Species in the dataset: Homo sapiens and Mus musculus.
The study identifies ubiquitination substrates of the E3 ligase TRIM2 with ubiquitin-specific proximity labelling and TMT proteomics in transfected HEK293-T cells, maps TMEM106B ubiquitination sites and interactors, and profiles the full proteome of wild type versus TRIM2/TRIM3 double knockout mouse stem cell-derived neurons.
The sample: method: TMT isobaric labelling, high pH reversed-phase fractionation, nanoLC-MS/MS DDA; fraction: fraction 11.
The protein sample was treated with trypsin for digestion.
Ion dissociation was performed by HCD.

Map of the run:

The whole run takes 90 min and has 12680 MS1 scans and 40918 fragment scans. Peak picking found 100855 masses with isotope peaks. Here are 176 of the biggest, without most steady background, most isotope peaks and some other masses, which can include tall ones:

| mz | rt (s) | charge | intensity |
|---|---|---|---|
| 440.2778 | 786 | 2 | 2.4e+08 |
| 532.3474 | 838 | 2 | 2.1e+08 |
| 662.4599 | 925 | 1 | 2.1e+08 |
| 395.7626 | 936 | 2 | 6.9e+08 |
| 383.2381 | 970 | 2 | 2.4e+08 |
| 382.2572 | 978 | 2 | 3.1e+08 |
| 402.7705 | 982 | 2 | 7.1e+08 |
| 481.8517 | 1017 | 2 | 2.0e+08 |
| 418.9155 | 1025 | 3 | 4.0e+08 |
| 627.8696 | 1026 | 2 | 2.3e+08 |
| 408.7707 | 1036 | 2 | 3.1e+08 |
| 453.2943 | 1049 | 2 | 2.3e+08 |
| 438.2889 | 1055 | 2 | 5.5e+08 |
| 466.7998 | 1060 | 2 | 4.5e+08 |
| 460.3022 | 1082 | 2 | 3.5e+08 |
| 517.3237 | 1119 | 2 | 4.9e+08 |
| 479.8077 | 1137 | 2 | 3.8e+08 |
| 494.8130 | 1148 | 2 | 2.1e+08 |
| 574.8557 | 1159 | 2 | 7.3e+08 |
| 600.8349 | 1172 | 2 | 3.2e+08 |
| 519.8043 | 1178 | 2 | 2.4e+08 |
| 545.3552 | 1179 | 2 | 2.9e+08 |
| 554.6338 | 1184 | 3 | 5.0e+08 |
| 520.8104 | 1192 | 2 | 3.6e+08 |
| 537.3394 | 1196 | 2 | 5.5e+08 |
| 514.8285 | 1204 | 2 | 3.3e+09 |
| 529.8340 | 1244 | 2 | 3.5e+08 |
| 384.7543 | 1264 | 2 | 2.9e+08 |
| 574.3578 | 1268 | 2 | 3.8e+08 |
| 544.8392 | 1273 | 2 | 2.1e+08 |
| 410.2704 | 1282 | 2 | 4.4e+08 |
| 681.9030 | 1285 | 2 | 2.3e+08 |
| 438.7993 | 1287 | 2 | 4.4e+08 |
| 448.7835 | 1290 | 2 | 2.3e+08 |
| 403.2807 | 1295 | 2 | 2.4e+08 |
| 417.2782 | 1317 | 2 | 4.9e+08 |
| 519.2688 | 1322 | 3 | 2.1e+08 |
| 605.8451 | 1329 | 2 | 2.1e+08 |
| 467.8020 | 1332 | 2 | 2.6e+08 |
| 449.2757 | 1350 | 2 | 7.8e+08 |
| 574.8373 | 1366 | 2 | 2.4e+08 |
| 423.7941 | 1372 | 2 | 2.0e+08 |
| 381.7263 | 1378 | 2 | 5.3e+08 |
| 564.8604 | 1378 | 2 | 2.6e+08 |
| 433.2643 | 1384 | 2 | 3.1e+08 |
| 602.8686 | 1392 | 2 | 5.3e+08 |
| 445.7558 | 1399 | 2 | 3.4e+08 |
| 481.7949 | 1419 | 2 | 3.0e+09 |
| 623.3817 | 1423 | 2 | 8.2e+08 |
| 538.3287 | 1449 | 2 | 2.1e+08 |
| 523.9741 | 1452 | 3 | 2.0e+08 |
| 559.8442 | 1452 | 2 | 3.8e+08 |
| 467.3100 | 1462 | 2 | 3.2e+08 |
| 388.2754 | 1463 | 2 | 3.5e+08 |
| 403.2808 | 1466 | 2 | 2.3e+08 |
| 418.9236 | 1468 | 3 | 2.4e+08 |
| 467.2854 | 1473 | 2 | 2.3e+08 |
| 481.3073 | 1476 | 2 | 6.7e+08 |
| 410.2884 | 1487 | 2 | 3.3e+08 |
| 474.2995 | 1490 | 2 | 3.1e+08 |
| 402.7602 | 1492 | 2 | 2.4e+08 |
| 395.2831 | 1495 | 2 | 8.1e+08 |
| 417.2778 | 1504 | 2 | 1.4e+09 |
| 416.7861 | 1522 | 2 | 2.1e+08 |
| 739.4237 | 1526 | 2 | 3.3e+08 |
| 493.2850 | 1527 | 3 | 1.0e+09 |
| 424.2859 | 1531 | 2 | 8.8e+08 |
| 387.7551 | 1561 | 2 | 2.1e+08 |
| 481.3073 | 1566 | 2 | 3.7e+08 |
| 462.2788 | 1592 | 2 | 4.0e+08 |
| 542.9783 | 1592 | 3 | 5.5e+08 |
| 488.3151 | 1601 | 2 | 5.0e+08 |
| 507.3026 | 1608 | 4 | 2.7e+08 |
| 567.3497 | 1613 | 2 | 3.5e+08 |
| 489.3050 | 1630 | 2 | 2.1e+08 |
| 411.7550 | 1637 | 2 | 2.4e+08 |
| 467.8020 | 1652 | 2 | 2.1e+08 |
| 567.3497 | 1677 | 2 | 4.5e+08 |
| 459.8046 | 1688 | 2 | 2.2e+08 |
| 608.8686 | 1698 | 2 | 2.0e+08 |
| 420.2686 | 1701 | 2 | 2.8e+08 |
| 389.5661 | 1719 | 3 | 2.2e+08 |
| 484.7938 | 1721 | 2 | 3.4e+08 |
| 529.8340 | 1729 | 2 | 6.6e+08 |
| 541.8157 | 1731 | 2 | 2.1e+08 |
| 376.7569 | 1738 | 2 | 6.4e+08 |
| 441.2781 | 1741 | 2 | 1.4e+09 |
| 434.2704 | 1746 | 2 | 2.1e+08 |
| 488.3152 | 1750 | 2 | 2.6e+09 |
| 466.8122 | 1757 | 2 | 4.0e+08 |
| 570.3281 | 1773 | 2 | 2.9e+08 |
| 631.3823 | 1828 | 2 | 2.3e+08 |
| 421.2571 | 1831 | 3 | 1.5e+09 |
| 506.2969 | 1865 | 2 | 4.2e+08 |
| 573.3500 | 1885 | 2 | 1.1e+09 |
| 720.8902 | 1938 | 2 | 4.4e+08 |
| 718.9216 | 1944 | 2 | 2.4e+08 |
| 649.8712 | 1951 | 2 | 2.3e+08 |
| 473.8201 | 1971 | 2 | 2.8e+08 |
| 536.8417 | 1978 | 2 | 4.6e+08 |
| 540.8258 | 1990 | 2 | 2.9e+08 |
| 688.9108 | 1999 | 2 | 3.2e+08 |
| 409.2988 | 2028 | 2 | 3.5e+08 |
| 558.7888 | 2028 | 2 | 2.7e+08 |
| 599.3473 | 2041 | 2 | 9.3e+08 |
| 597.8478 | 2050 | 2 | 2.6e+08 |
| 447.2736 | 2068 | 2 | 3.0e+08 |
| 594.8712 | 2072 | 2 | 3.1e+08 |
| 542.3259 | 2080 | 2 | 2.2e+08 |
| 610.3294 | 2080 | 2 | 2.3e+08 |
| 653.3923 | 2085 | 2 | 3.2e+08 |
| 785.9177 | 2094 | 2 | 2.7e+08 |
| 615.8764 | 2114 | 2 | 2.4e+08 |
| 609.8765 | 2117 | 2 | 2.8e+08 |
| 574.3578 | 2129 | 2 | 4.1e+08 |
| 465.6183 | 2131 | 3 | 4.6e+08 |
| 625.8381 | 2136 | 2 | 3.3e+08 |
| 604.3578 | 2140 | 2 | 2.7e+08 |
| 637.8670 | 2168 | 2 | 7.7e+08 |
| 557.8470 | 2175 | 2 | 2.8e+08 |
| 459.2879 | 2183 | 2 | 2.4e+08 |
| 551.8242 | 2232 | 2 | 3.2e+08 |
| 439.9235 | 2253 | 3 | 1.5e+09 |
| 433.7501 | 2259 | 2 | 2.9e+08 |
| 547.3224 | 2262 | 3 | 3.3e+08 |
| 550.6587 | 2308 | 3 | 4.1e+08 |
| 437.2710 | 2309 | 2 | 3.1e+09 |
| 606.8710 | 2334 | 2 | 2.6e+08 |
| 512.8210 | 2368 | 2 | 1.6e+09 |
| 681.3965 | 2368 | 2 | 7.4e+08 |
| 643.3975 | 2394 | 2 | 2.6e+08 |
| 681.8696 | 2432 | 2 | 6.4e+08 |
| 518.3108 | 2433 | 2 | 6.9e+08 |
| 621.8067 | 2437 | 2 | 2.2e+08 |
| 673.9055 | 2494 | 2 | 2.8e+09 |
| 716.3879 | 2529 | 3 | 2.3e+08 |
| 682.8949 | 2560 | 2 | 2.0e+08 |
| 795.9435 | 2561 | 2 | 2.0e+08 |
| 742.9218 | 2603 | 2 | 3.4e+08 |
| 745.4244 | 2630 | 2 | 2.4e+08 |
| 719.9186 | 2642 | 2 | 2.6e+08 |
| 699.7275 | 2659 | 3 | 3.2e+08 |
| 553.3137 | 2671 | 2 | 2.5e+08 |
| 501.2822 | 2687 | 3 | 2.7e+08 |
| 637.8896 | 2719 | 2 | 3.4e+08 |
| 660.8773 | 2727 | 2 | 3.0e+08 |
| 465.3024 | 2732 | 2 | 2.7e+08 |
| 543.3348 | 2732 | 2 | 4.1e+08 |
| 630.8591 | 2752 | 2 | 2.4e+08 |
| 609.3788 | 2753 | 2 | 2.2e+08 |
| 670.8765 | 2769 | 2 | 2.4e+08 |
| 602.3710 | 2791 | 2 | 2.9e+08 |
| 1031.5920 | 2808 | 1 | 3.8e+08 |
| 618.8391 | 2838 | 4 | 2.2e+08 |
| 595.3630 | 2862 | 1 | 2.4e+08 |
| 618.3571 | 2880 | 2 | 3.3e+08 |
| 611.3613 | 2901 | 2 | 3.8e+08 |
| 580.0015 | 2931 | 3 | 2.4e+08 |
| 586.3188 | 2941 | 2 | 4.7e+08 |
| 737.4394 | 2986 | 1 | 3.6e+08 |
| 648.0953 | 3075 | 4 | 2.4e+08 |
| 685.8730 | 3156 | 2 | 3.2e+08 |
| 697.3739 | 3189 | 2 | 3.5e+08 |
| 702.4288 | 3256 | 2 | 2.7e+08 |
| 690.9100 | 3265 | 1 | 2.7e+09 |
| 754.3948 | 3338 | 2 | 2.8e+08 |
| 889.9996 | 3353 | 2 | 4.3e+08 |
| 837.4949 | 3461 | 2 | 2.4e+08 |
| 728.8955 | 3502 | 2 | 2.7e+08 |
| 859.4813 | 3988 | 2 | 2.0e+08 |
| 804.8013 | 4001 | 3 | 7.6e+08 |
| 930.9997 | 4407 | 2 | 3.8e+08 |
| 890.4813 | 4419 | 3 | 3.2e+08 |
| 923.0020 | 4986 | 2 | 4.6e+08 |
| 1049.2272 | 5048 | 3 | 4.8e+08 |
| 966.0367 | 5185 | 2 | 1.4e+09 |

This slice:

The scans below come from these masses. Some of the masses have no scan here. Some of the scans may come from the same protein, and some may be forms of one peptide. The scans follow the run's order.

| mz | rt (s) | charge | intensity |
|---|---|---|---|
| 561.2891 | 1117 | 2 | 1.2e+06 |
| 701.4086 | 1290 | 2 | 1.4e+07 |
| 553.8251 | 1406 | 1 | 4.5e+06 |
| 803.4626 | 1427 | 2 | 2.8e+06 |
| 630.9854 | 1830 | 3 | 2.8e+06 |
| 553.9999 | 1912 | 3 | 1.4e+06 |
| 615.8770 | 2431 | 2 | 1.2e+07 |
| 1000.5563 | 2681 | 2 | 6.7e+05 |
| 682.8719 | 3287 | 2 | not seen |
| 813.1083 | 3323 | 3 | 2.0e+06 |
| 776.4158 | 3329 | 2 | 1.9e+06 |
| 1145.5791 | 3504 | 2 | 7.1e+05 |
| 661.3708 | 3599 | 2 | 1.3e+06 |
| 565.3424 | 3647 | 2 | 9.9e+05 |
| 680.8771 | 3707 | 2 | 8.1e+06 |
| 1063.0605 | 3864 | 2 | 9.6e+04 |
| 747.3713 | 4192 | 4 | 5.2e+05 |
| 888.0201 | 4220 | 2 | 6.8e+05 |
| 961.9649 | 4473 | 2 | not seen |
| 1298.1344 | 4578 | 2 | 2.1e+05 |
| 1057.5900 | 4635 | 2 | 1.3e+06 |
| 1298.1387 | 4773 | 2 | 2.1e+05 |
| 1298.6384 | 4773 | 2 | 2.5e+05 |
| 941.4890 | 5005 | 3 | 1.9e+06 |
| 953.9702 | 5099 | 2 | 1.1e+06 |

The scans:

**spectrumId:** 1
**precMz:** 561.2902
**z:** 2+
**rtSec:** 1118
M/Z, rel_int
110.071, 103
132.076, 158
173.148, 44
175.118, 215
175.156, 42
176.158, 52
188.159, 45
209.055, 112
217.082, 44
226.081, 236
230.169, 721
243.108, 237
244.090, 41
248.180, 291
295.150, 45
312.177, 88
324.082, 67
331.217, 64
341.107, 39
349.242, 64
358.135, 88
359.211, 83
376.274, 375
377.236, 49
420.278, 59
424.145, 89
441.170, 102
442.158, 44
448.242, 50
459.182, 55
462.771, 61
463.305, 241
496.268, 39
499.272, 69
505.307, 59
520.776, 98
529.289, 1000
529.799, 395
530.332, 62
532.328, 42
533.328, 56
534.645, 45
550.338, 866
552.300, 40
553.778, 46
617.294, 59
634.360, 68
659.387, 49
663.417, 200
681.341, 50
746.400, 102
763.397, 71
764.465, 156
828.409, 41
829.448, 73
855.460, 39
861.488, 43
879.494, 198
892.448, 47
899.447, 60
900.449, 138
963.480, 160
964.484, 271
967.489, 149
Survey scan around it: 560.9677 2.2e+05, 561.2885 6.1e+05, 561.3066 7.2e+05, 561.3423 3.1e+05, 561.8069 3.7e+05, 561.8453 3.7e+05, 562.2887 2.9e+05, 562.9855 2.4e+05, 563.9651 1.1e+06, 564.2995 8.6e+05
Sequence: (tmt)-FQTGM(ox)HR (highly likely, 90%)
From: Anaphase-promoting complex subunit 1 (Anapc1, P53995)
Matched peaks: H immonium 110.071, y1 175.118, tag ion 230.169, y2-NH3 295.150, y2 312.177, a1 349.242, b1 377.236, b2 505.307, parent-CH4SO²⁺ 529.289, y5 617.294, y6-CH4SO 681.341, b5-CH4SO 746.400

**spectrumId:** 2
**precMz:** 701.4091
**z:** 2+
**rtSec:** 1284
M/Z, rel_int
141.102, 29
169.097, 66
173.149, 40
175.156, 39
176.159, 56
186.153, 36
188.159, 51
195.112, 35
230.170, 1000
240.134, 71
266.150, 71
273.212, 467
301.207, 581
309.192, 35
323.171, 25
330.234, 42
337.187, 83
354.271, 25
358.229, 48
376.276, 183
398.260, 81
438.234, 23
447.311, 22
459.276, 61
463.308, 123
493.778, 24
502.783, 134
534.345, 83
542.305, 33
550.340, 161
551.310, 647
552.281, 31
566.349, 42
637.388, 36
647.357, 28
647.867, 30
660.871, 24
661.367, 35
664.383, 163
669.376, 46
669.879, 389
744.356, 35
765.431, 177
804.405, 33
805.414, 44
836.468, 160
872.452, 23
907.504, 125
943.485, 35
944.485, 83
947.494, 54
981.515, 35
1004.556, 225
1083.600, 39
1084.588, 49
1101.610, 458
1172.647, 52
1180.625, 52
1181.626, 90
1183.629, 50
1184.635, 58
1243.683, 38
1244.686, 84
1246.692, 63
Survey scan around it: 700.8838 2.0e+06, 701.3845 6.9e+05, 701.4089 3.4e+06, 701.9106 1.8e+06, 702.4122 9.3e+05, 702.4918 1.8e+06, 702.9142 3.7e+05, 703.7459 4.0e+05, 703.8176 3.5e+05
Sequence: (tmt)-APPAATNSSK(tmt) (almost certain, 99%)
From: Nucleolar transcription factor 1 (Ubtf, P25976)
Matched peaks: internal PA-CO 141.102, internal PA 169.097, internal PP 195.112, tag ion 230.170, internal PAA 240.134, internal PPA 266.150, a1 273.212, b1 301.207, internal PPAA 337.187, y1 376.276, b2 398.260, internal PPAAT 438.234, y2 463.308, y8-H2O²⁺ 493.778, y8²⁺ 502.783, y9-H2O²⁺ 542.305, y3 550.340, y9²⁺ 551.310, internal PPAATN 552.281, b4 566.349, b5 637.388, y4-NH3 647.357, y4 664.383, y5 765.431, y6 836.468, y7 907.504, y8 1004.556, y9-H2O 1083.600, y9-NH3 1084.588, y9 1101.610

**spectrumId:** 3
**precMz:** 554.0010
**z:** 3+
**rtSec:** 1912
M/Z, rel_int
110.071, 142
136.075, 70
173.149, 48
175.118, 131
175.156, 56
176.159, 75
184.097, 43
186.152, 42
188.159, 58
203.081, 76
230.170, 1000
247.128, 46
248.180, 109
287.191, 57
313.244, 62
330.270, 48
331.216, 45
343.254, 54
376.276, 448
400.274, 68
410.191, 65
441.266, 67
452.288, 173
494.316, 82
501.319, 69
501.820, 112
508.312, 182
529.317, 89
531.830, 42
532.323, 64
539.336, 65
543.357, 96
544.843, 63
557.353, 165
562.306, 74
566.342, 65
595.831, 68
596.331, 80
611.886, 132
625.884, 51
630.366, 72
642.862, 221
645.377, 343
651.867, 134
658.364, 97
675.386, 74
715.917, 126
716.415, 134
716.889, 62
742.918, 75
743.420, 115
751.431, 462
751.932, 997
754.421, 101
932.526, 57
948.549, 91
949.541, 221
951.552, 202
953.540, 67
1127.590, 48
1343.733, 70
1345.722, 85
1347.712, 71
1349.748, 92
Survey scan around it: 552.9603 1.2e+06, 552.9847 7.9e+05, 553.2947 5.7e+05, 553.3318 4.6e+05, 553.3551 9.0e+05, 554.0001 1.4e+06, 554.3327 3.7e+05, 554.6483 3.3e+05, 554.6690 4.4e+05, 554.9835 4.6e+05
Sequence: (tmt)-GLEEK(tmt)PGDK(tmt) (highly likely, 90%)
From: Denticleless protein homolog (Dtl, Q3TLR7)
Matched peaks: tag ion 230.170, b1 287.191, y1 376.276, b2 400.274, a3 501.319, y5²⁺ 501.820, b5²⁺ 508.312, b3 529.317, y6²⁺ 566.342, a4 630.366, b8²⁺ 642.862, y4 645.377, b4 658.364

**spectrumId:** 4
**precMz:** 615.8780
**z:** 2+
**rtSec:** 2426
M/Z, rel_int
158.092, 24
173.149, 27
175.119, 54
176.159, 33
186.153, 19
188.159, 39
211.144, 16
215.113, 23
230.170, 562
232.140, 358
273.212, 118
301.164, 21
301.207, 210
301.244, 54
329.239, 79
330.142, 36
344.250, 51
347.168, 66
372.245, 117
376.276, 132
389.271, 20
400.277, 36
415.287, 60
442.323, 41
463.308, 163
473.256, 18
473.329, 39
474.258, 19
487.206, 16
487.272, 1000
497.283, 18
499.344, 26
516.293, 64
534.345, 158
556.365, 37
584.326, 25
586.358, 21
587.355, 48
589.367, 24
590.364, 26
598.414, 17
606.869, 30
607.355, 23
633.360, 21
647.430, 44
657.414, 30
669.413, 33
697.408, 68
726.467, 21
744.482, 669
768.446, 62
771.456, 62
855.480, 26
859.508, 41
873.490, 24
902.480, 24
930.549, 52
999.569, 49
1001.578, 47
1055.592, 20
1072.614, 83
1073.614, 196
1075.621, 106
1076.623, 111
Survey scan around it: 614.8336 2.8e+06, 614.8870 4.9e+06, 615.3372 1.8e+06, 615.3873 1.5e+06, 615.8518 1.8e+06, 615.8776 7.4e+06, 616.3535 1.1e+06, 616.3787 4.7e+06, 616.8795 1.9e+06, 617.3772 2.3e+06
Sequence: (tmt)-QEPIASK(tmt) (almost certain, 98%)
From: Denticleless protein homolog (Dtl, Q3TLR7)
Matched peaks: internal PI 211.144, tag ion 230.170, y1 376.276, y2 463.308, b2 487.272, y3 534.345, b3 584.326, parent-H2O²⁺ 606.869, y4 647.430, a4 669.413, b4 697.408, y5-H2O 726.467, y5 744.482, b5 768.446, b6 855.480

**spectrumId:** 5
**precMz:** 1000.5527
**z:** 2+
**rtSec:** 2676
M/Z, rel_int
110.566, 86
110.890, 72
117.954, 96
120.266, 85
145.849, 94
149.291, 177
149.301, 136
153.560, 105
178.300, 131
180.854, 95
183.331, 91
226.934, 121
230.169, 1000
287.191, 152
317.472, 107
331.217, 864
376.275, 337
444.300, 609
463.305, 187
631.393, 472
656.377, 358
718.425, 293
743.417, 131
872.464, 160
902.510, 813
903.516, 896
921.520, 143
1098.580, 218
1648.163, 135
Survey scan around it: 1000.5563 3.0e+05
Sequence: (tmt)-TLPDSQQVPSSPASK(tmt) (almost certain, 99%)
From: Regulator of G-protein signaling 12 (Rgs12, Q8CGE9)
Matched peaks: tag ion 230.169, b1 331.217, y1 376.275, b2 444.300, y2 463.305, y4 631.393, b4 656.377, y5 718.425, b5 743.417, y7 902.510, y7 iso1 903.516, b8 1098.580

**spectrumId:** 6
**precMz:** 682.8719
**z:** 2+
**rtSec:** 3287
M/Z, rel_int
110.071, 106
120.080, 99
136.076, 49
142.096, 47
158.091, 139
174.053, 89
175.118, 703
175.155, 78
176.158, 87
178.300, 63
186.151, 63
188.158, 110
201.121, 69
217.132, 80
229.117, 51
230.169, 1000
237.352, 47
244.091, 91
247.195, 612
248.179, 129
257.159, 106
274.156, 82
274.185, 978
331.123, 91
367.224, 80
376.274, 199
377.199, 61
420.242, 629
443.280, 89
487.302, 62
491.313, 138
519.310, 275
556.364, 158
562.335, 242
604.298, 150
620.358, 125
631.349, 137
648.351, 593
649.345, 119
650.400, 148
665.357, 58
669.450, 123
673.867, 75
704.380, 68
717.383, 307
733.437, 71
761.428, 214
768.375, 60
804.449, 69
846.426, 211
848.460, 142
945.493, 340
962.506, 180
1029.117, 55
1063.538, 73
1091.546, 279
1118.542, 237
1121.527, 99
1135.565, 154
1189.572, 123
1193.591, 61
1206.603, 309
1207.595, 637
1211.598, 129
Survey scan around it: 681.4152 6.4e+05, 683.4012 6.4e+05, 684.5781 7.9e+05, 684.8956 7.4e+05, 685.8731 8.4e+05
Sequence: (tmt)-W(kyn)VEISNEVR (highly likely, 90%)
From: Nucleolar transcription factor 1 (Ubtf, P25976)
Matched peaks: y1-NH3 158.091, y1 175.118, internal IS 201.121, internal VE 229.117, tag ion 230.169, internal NE 244.091, y2-NH3 257.159, y2 274.185, internal SNE 331.123, b1 420.242, a2 491.313, b2 519.310, y5 604.298, a3 620.358, b3 648.351, parent-H2O²⁺ 673.867, y6 717.383, a4 733.437, b4 761.428, y7 846.426, b5 848.460, y8 945.493, b6 962.506, b7 1091.546

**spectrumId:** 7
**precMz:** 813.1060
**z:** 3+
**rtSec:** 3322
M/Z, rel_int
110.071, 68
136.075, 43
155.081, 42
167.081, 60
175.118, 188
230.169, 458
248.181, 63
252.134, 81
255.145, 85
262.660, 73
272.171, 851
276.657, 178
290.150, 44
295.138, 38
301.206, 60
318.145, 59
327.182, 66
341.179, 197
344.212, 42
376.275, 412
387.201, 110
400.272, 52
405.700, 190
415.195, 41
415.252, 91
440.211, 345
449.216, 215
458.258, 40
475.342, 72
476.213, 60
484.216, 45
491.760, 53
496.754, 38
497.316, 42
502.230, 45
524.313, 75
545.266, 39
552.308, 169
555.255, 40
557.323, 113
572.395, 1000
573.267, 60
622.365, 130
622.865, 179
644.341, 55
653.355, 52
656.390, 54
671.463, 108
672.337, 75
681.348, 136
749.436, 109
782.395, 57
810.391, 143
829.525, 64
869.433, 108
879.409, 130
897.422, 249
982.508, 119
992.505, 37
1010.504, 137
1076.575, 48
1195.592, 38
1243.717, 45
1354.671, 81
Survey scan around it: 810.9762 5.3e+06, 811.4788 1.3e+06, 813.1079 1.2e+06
Sequence: (tmt)-AGGHEESIPSPPGYSAVPVK(tmt) (almost certain, 99%)
From: Ribosomal RNA-processing protein 7 homolog A (Rrp7a, Q9D1C9)
Matched peaks: H immonium 110.071, Y immonium 136.075, internal PG 155.081, tag ion 230.169, internal PPG 252.134, b4²⁺ 276.657, b1 301.206, internal PGY 318.145, b5²⁺ 341.179, y1 376.275, b6²⁺ 405.700, internal PPGY 415.195, b3 415.252, b7-H2O²⁺ 440.211, b7²⁺ 449.216, y2 475.342, internal PGYSA 476.213, b8-H2O²⁺ 496.754, internal PPGYS 502.230, a4 524.313, b4 552.308, y3 572.395, internal PPGYSA 573.267, y10²⁺ 622.365, y10²⁺ iso1 622.865, a5 653.355, y4 671.463, b5 681.348, a6 782.395, b6 810.391, y6 829.525, a7 869.433, b7-H2O 879.409, b7 897.422, a8 982.508, b8-H2O 992.505, b8 1010.504, y10 1243.717

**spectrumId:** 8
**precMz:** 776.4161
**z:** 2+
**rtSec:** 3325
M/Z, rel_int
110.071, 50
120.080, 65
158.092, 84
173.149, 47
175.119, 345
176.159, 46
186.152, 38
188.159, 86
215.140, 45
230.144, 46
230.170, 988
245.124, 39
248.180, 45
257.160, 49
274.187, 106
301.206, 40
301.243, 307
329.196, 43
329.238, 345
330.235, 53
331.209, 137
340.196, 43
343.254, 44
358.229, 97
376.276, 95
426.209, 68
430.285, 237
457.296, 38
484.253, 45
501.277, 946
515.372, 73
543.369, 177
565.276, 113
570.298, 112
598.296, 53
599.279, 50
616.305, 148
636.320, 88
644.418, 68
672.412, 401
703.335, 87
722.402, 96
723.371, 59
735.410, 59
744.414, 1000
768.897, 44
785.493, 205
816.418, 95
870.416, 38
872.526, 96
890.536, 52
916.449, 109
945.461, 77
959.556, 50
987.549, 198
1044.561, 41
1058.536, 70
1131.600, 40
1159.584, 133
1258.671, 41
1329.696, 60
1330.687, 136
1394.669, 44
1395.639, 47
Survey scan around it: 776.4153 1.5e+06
Sequence: (tmt)-VTLELSN(deam)GSM(ox)VR (almost certain, 99%)
From: Anaphase-promoting complex subunit 1 (Anapc1, P53995)
Matched peaks: y1-NH3 158.092, y1 175.119, tag ion 230.170, y2-NH3 257.160, y2 274.187, a1 301.243, b1 329.238, b2 430.285, y5-CH4SO 501.277, a3 515.372, b3 543.369, y5 565.276, y6-CH4SO 616.305, a4 644.418, b4 672.412, y7-CH4SO 703.335, parent-CH4SO²⁺ 744.414, b5 785.493, y8-CH4SO 816.418, b6 872.526, y9-CH4SO 945.461, a7 959.556, b7 987.549, b9 1131.600

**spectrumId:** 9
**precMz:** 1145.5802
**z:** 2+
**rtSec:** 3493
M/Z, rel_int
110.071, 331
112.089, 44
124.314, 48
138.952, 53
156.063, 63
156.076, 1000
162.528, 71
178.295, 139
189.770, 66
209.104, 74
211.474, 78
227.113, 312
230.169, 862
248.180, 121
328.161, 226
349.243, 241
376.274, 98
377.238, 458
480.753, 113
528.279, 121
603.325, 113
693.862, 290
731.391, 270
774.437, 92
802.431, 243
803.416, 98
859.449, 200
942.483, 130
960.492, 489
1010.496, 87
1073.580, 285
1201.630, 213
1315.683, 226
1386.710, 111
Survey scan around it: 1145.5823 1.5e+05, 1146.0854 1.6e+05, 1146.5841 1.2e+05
Sequence: (tmt)-FPEQAGTLQNATTSSSLTAH (almost certain, 99%)
From: Anaphase-promoting complex subunit 1 (Anapc1, P53995)
Matched peaks: H immonium 110.071, y1 156.076, y2-H2O 209.104, y2 227.113, tag ion 230.169, y3 328.161, a1 349.243, b1 377.238, y5 528.279, b3 603.325, b4 731.391, a5 774.437, b5 802.431, b6 859.449, b7-H2O 942.483, b7 960.492, b8 1073.580, b9 1201.630, b10 1315.683, b11 1386.710

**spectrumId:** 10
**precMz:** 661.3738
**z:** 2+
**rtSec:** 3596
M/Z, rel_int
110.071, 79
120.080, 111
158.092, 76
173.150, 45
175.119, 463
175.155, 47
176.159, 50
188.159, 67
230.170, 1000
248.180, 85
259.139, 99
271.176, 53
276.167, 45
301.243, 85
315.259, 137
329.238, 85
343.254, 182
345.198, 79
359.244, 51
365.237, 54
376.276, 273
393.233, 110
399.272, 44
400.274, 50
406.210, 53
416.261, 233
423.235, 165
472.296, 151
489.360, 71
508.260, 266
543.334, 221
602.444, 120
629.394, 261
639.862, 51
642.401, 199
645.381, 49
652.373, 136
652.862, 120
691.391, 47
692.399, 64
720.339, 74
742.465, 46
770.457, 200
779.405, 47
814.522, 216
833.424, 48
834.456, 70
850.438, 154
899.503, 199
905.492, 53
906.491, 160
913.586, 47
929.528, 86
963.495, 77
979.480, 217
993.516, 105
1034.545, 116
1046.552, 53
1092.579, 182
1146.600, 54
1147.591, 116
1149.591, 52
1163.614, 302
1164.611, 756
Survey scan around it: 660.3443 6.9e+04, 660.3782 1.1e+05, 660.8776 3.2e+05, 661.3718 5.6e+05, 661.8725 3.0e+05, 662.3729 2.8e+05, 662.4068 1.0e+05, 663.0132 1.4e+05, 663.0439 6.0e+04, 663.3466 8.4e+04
Sequence: (tmt)-IEAVQEFTR (highly likely, 90%)
From: DENN domain-containing protein 10 (Dennd10, Q9D8N2) (or a close relative)
Matched peaks: F immonium 120.080, y1-NH3 158.092, y1 175.119, tag ion 230.170, y2-NH3 259.139, y2 276.167, a1 315.259, b1 343.254, y3-NH3 406.210, y3 423.235, b2 472.296, b3 543.334, b4 642.401, parent-NH3²⁺ 652.862, a5 742.465, b5 770.457, y6 779.405, y7 850.438, b6 899.503, y8 979.480

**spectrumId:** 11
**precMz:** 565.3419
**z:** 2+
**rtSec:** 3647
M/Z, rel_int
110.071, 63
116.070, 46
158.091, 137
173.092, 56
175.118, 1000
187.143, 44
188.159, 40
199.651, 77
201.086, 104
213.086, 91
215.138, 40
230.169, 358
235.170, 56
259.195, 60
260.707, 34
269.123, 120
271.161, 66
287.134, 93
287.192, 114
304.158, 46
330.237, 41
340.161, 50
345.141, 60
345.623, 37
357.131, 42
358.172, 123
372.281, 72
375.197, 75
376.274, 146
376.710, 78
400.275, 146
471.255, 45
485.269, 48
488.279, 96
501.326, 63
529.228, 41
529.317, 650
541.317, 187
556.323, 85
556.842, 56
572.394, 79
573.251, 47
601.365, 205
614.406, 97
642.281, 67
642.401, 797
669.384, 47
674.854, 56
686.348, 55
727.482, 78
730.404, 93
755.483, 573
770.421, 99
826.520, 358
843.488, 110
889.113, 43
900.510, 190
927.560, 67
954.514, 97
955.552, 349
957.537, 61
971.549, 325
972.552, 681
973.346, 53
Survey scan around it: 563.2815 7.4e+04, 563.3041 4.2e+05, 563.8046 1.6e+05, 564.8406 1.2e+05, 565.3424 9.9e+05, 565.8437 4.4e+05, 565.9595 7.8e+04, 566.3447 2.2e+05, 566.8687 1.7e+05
Sequence: (tmt)-GLEILAER (almost certain, 99%)
From: NEDD8 ultimate buster 1 (Nub1, P54729)
Matched peaks: y1-NH3 158.091, internal AE-CO 173.092, y1 175.118, internal AE 201.086, tag ion 230.169, a1 259.195, y2-NH3 287.134, b1 287.192, y2 304.158, y3-NH3 358.172, a2 372.281, y3 375.197, b2 400.275, y4-NH3 471.255, y4 488.279, a3 501.326, b3 529.317, y5 601.365, a4 614.406, b4 642.401, y6 730.404, b5 755.483, b6 826.520, y7 843.488, b7 955.552

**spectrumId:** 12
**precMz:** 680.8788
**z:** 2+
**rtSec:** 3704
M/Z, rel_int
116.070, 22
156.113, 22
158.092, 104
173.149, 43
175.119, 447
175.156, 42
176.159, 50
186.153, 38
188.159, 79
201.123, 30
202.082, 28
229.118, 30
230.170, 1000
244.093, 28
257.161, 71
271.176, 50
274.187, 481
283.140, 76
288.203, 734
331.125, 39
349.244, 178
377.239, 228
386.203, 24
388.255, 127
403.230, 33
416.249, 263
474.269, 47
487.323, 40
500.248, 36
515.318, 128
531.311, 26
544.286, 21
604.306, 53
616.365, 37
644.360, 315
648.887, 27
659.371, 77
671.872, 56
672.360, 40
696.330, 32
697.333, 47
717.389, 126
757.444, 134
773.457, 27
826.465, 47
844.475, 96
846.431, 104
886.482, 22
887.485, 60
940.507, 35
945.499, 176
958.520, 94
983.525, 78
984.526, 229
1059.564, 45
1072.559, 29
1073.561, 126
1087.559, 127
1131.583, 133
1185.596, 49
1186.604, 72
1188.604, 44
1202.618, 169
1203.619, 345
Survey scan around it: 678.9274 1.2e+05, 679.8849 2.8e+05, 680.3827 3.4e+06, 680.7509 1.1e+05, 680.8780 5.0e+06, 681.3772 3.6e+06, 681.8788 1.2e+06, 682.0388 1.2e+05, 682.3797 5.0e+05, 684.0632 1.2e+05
Against scan 6, this peptide measures about 3.99 Da lighter. Shared peaks include that scan's y1, y2, y5, y6, y7 and y8. Moved by the same mass: that scan's b1 to 416.249, b2 to 515.318, b3 to 644.360, b4 to 757.444, b5 to 844.475.
Sequence: (tmt)-WVEISNEVR (highly likely, 90%)
From: Nucleolar transcription factor 1 (Ubtf, P25976)
Matched peaks: y1-NH3 158.092, y1 175.119, internal IS 201.123, internal SN 202.082, internal VE 229.118, tag ion 230.170, internal NE 244.093, y2-NH3 257.161, y2 274.187, internal SNE 331.125, y3-NH3 386.203, a1 388.255, y3 403.230, b1 416.249, a2 487.323, y4-NH3 500.248, b2 515.318, y5 604.306, a3 616.365, b3 644.360, parent-H2O²⁺ 671.872, parent-NH3²⁺ 672.360, y6 717.389, b4 757.444, b5-H2O 826.465, b5 844.475, y7 846.431, b6-H2O 940.507, y8 945.499, b6 958.520, a7 1059.564, b7 1087.559
Looks chimeric with: (tmt)-FPGQLNADLR (2+), giving y2 288.203, y4 474.269, b3 531.311, b4 659.371, y9 983.525, b8 1072.559

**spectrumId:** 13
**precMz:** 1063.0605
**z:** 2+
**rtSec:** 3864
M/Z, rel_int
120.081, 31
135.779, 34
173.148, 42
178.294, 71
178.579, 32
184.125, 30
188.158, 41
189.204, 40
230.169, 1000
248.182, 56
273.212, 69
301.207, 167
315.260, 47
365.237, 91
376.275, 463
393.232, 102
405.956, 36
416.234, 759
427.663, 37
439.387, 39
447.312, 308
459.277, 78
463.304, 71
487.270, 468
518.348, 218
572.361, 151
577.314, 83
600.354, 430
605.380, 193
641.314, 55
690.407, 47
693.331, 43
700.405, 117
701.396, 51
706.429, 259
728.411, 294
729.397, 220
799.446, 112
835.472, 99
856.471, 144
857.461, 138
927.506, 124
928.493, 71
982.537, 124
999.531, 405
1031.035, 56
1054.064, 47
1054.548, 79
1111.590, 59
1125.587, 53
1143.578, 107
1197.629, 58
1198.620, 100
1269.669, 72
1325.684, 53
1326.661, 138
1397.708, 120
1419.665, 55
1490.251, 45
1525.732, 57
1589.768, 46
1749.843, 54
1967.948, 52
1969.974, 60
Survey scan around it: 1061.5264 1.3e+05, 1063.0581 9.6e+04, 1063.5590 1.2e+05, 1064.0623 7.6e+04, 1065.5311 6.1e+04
Sequence: (tmt)-ADALQAGASQ(deam)FETSAAK(tmt) (almost certain, 99%)
From: Vesicle-associated membrane protein 2 (Vamp2, P63044) (or a close relative)
Matched peaks: F immonium 120.081, tag ion 230.169, a1 273.212, b1 301.207, y1 376.275, b2 416.234, y2 447.312, a3 459.277, b3 487.270, y3 518.348, a4 572.361, b4 600.354, y4 605.380, y5 706.429, b5 728.411, b6 799.446, y6 835.472, b7 856.471, b8 927.506, y7 982.537, parent-H2O²⁺ 1054.064, parent-NH3²⁺ 1054.548, y8 1111.590, b10 1143.578, y9 1198.620, y11 1326.661, y12 1397.708, b14-H2O 1589.768, b16 1749.843

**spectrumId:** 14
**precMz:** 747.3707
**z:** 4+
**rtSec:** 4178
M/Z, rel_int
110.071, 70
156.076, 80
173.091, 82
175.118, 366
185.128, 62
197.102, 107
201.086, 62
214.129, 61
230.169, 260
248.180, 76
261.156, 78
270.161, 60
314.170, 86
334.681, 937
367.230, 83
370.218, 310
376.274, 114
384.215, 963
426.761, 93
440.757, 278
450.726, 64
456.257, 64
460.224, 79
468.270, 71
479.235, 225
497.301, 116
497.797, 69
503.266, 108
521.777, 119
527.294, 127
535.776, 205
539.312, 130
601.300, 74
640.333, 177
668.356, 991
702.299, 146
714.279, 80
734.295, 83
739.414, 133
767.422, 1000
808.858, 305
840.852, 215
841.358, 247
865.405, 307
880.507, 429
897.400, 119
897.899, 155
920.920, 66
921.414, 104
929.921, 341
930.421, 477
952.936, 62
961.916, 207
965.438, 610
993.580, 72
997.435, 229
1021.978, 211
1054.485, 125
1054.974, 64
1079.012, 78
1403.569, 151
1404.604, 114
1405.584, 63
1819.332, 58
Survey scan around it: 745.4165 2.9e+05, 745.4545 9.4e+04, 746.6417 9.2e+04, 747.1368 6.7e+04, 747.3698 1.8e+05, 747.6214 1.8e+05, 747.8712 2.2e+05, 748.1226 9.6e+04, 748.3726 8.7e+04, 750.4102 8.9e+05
Sequence: (tmt)-HTAEVLLAEIGRPPGPEM(ox)EYC(cam)TDR (almost certain, 99%)
From: Anaphase-promoting complex subunit 1 (Anapc1, P53995)
Matched peaks: H immonium 110.071, internal TA 173.091, y1 175.118, internal LA 185.128, internal AE 201.086, internal GR 214.129, tag ion 230.169, b3-H2O²⁺ 261.156, b3²⁺ 270.161, internal LAE 314.170, b4²⁺ 334.681, b1 367.230, b5²⁺ 384.215, b6²⁺ 440.757, internal EIGR 456.257, b2 468.270, b7²⁺ 497.301, b3 539.312, b4 668.356, y12-CH4SO²⁺ 702.299, y5 714.279, y12²⁺ 734.295, b5 767.422, y14-CH4SO²⁺ 808.858, y14²⁺ 840.852, y14²⁺ iso1 841.358, y15-CH4SO²⁺ 865.405, b6 880.507, y15²⁺ 897.400, y15²⁺ iso1 897.899, y16-CH4SO²⁺ 929.921, y16-CH4SO²⁺ iso1 930.421, y16²⁺ 961.916, y17-CH4SO²⁺ 965.438, b7 993.580, y17²⁺ 997.435

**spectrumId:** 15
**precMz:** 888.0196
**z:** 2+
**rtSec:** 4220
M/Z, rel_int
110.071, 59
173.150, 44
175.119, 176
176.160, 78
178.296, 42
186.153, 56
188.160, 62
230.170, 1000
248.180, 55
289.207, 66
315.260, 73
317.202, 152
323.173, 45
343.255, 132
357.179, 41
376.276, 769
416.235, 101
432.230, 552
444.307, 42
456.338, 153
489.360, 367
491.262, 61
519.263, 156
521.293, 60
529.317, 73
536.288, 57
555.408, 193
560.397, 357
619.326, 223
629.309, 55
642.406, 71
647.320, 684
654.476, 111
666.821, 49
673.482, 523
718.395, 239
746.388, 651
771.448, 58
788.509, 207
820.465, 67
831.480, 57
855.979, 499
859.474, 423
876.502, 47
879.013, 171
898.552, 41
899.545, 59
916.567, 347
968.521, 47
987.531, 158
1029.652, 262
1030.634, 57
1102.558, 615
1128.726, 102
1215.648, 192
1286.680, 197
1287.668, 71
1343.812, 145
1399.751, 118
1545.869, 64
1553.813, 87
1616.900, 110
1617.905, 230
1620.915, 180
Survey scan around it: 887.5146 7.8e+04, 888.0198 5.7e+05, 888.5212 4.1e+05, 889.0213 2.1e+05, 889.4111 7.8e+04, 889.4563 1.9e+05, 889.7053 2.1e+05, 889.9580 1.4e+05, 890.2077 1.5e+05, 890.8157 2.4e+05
Sequence: (tmt)-SDSQVIQDIALK(tmt) (almost certain, 99%)
From: DENN domain-containing protein 10 (Dennd10, Q9D8N2)
Matched peaks: tag ion 230.170, a1 289.207, b1 317.202, internal IQD 357.179, y1 376.276, b2 432.230, y2 489.360, a3 491.262, b3 519.263, y3 560.397, a4 619.326, b4-H2O 629.309, b4 647.320, y4 673.482, a5 718.395, b5 746.388, y5 788.509, a6 831.480, b6 859.474, parent-H2O²⁺ 879.013, y6-H2O 898.552, y6-NH3 899.545, y6 916.567, b7 987.531, y7 1029.652, b8 1102.558, y8 1128.726, b9 1215.648, b10 1286.680, y10 1343.812

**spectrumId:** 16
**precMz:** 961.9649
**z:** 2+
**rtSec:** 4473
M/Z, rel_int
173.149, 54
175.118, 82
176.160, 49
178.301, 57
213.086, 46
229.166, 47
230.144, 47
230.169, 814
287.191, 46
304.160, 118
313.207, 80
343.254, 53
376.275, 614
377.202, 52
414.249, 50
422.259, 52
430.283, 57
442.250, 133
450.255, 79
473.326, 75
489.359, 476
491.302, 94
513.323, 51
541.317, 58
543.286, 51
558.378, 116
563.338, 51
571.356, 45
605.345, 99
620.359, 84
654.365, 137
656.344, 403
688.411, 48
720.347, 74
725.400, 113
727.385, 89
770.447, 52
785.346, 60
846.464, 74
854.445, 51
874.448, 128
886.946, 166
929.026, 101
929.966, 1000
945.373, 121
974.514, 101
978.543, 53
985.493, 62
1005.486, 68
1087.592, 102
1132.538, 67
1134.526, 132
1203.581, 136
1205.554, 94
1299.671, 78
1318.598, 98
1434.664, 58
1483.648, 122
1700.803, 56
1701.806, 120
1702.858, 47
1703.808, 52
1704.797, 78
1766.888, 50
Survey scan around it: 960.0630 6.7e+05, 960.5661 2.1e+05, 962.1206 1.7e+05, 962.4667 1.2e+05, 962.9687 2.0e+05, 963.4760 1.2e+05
Sequence: (tmt)-M(ox)EVDAFMEAYDK(tmt) (almost certain, 99%)
From: Ribosomal RNA-processing protein 7 homolog A (Rrp7a, Q9D1C9)
Matched peaks: tag ion 230.169, y1 376.275, b1 377.202, b2-CH4SO 442.250, y2 491.302, b3-CH4SO 541.317, y3 654.365, b4-CH4SO 656.344, b4 720.347, y4 725.400, b5-CH4SO 727.385, y5 854.445, b6-CH4SO 874.448, parent-CH4SO²⁺ 929.966, y6 985.493, b7-CH4SO 1005.486, y7 1132.538, b8-CH4SO 1134.526, y8 1203.581, y9 1318.598, b11-CH4SO 1483.648

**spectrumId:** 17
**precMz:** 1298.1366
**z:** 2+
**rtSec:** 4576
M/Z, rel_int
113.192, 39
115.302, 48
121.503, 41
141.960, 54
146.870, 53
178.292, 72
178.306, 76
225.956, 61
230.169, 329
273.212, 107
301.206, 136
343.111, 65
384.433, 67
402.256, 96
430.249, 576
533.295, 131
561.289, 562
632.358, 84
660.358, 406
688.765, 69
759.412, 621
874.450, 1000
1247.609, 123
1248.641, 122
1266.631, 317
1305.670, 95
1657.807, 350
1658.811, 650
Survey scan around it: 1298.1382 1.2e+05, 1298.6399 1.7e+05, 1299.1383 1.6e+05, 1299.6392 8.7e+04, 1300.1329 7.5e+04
Sequence: (tmt)-AEMVVDPETM(ox)PYLDIANQTGR (highly likely, 90%)
From: NEDD8 ultimate buster 1 (Nub1, P54729)
Matched peaks: tag ion 230.169, a1 273.212, b1 301.206, a2 402.256, b2 430.249, a3 533.295, b3 561.289, a4 632.358, b4 660.358, b6 874.450, y15-CH4SO 1657.807, y15-CH4SO iso1 1658.811

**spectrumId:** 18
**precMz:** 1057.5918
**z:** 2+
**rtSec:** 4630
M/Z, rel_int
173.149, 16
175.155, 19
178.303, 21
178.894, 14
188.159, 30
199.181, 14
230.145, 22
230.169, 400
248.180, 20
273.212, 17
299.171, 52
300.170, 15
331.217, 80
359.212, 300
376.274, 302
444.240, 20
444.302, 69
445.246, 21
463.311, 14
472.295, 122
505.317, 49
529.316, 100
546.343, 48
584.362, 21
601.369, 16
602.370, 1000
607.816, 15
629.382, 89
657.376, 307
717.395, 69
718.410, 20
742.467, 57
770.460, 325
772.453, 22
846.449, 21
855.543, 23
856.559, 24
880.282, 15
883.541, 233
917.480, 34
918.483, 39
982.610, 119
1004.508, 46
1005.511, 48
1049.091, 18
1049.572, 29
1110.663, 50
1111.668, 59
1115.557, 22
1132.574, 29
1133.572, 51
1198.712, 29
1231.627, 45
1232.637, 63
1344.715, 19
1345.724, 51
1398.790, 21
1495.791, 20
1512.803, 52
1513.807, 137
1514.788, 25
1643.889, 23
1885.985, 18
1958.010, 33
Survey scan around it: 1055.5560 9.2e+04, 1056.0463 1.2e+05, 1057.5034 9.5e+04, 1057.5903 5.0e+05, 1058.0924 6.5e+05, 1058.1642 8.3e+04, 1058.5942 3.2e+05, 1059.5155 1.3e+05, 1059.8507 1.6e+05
Sequence: (tmt)-EIGQLIVQSAEDPEK(tmt) (almost certain, 99%)
From: DENN domain-containing protein 10 (Dennd10, Q9D8N2)
Matched peaks: tag ion 230.169, internal IGQ 299.171, a1 331.217, b1 359.212, y1 376.274, a2 444.302, b2 472.295, y2 505.317, b3 529.316, y3-H2O 584.362, y3 602.370, a4 629.382, b4 657.376, y4 717.395, a5 742.467, b5 770.460, a6 855.543, b6 883.541, y6 917.480, y6 iso1 918.483, b7 982.610, y7 1004.508, y7 iso1 1005.511, b8 1110.663, b8 iso1 1111.668, y8 1132.574, y9 1231.627, y9 iso1 1232.637, y10 1344.715, b12-NH3 1495.791, b12 1512.803

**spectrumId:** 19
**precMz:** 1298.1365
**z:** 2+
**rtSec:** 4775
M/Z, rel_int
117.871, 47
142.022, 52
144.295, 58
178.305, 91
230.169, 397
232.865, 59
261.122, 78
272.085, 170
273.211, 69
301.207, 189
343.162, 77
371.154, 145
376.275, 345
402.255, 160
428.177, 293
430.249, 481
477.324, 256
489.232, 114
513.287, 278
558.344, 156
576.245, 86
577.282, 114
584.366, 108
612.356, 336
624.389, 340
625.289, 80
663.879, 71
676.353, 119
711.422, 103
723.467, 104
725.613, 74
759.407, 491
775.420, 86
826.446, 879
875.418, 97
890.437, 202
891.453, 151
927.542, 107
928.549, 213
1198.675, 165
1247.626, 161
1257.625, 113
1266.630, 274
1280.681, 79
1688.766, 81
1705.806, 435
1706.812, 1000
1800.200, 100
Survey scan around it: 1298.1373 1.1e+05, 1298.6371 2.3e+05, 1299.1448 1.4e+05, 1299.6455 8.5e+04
Sequence: (tmt)-AEM(ox)VVDPETMPYLDIANQTGR (highly likely, 90%)
From: NEDD8 ultimate buster 1 (Nub1, P54729)
Matched peaks: tag ion 230.169, a1 273.211, b1 301.207, a2 402.255, b2 430.249, internal PYLD 489.232, b3-CH4SO 513.287, b3 577.282, b4-CH4SO 612.356, b4 676.353, b5-CH4SO 711.422, y7 759.407, b5 775.420, b6-CH4SO 826.446, b6 890.437, y11 1247.626, y15-NH3 1688.766, y15 1705.806

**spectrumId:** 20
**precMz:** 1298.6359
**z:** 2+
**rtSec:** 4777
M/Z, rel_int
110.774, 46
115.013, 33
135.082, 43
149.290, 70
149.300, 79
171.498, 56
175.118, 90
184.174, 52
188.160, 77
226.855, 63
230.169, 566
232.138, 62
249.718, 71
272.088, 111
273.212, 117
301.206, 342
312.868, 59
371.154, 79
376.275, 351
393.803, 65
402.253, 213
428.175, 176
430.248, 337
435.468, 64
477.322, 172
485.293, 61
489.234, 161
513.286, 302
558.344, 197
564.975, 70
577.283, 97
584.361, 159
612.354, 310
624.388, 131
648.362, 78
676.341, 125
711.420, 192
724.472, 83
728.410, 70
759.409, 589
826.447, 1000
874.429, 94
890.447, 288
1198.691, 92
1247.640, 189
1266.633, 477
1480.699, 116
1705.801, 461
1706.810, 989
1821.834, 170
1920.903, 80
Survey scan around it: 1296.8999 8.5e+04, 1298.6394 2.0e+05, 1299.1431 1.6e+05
Sequence: (tmt)-AEM(ox)VVDPETMPYLDIANQTGR isolated at M+1 (almost certain, 99%)
From: NEDD8 ultimate buster 1 (Nub1, P54729)
Matched peaks: y1 175.118, tag ion 230.169, y2 232.138, a1 273.212, b1 301.206, a2 402.253, b2 430.248, internal PYLD 489.234, b3-CH4SO 513.286, b3 577.283, b4-CH4SO 612.354, b4 676.341, b5-CH4SO 711.420, y7 759.409, b6-CH4SO 826.447, y8 874.429, b6 890.447, y11 1247.640, y15 1705.801, y15 iso1 1706.810

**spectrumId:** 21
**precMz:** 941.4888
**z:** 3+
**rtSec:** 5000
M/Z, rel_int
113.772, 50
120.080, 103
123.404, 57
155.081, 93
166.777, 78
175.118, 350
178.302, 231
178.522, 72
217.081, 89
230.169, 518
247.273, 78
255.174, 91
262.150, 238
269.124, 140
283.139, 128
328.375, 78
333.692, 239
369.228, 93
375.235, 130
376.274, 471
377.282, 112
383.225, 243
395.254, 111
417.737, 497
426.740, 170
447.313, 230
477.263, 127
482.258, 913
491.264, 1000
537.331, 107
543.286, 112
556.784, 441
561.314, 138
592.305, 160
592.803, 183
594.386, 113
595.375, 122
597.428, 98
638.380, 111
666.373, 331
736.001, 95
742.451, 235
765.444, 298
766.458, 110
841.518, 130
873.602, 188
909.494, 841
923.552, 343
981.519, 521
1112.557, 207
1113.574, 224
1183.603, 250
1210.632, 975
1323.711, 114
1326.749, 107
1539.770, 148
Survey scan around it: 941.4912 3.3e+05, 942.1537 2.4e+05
Sequence: unidentified
Seems to contain ions of: (tmt)-HGLEVSEMAVSELPGNPNAVWTVR (3+), giving y1 175.118, y3 375.235, b3 537.331, y4 561.314, b4 666.373, b5 765.444, b7 981.519, b8 1112.557, y10 1113.574, b9 1183.603, y11 1210.632, y12 1323.711

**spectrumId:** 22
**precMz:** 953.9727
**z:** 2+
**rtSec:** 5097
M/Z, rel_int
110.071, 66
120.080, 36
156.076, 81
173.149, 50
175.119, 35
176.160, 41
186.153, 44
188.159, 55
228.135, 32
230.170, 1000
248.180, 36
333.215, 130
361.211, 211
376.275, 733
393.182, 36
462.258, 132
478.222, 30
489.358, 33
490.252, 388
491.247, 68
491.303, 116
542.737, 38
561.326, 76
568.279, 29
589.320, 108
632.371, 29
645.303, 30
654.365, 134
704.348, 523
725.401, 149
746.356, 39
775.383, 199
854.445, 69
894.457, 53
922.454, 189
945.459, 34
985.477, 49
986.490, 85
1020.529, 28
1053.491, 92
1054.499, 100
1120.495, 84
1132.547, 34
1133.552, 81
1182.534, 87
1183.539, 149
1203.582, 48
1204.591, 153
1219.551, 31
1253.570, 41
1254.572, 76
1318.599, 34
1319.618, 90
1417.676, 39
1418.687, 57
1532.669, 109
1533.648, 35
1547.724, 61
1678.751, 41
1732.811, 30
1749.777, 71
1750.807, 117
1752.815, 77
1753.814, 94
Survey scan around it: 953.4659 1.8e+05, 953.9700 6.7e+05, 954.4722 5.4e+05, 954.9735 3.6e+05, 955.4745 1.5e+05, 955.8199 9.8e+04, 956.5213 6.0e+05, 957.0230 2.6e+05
Relative to scan 16, the neutral mass is about 15.98 Da lighter. The peaks in common include scan 16's y2, y3, y4, y5, y6, y7, y8 and y9. Shifted by that mass: scan 16's b1 to 361.211, b4 to 704.348.
Sequence: (tmt)-MEVDAFMEAYDK(tmt) (almost certain, 99%)
From: Ribosomal RNA-processing protein 7 homolog A (Rrp7a, Q9D1C9)
Matched peaks: F immonium 120.080, tag ion 230.170, a1 333.215, b1 361.211, y1 376.275, a2 462.258, b2 490.252, y2 491.303, a3 561.326, b3 589.320, y3 654.365, b4 704.348, y4 725.401, b5 775.383, y5 854.445, a6 894.457, b6 922.454, parent-NH3²⁺ 945.459, y6 985.477, b7 1053.491, b7 iso1 1054.499, y7 1132.547, b8 1182.534, y8 1203.582, b9 1253.570, y9 1318.599, y10 1417.676, y10 iso1 1418.687

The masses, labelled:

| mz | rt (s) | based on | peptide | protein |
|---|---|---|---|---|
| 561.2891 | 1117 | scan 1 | (tmt)-FQTGM(ox)HR | Anapc1 |
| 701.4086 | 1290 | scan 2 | (tmt)-APPAATNSSK(tmt) | Ubtf |
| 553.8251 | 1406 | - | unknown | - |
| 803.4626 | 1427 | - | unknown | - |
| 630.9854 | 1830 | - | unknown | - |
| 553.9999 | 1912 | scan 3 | (tmt)-GLEEK(tmt)PGDK(tmt) | Dtl |
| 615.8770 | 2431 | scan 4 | (tmt)-QEPIASK(tmt) | Dtl |
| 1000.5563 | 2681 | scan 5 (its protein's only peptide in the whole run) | (tmt)-TLPDSQQVPSSPASK(tmt) | Rgs12 (rests on one peptide) |
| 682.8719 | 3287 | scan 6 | (tmt)-W(kyn)VEISNEVR | Ubtf |
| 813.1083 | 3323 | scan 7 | (tmt)-AGGHEESIPSPPGYSAVPVK(tmt) | Rrp7a |
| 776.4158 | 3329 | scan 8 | (tmt)-VTLELSN(deam)GSM(ox)VR | Anapc1 |
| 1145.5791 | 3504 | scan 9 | (tmt)-FPEQAGTLQNATTSSSLTAH | Anapc1 |
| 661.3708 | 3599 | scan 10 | (tmt)-IEAVQEFTR | Dennd10 (or a close relative) |
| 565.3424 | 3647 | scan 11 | (tmt)-GLEILAER | Nub1 |
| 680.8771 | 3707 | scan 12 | (tmt)-WVEISNEVR | Ubtf |
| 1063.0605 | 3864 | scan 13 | (tmt)-ADALQAGASQ(deam)FETSAAK(tmt) | Vamp2 (or a close relative) |
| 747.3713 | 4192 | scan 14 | (tmt)-HTAEVLLAEIGRPPGPEM(ox)EYC(cam)TDR | Anapc1 |
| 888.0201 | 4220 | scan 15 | (tmt)-SDSQVIQDIALK(tmt) | Dennd10 |
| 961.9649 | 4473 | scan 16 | (tmt)-M(ox)EVDAFMEAYDK(tmt) | Rrp7a |
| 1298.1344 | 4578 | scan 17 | (tmt)-AEMVVDPETM(ox)PYLDIANQTGR | Nub1 |
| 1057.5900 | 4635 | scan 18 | (tmt)-EIGQLIVQSAEDPEK(tmt) | Dennd10 |
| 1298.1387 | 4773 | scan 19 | (tmt)-AEM(ox)VVDPETMPYLDIANQTGR | Nub1 |
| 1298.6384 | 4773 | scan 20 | (tmt)-AEM(ox)VVDPETMPYLDIANQTGR isolated at M+1 | Nub1 |
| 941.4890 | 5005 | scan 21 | unknown | - |
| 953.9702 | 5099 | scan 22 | (tmt)-MEVDAFMEAYDK(tmt) | Rrp7a |

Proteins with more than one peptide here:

- Scans 1, 8, 9 and 14: 4 peptides of Anaphase-promoting complex subunit 1 (Anapc1, P53995). These scans cover residues 285-304, 595-606, 1268-1291 and 1336-1342 of its 1944 residues.
- Scans 2, 6 and 12: 2 peptides of Nucleolar transcription factor 1 (Ubtf, P25976). These scans cover residues 72-80 and 550-559 of its 765 residues.
- Scans 3 and 4: 2 peptides of Denticleless protein homolog (Dtl, Q3TLR7). These scans cover residues 254-260 and 393-401 of its 729 residues.
- Scans 7, 16 and 22: 2 peptides of Ribosomal RNA-processing protein 7 homolog A (Rrp7a, Q9D1C9). These scans cover residues 10-29 and 171-182 of its 280 residues.
- Scans 10, 15 and 18: 3 peptides of DENN domain-containing protein 10 (Dennd10, Q9D8N2). These scans cover residues 190-198 and 278-304 of its 357 residues. 1 of the peptides could also come from a close relative.
- Scans 11, 17, 19 and 20: 2 peptides of NEDD8 ultimate buster 1 (Nub1, P54729). These scans cover residues 193-221 of its 614 residues.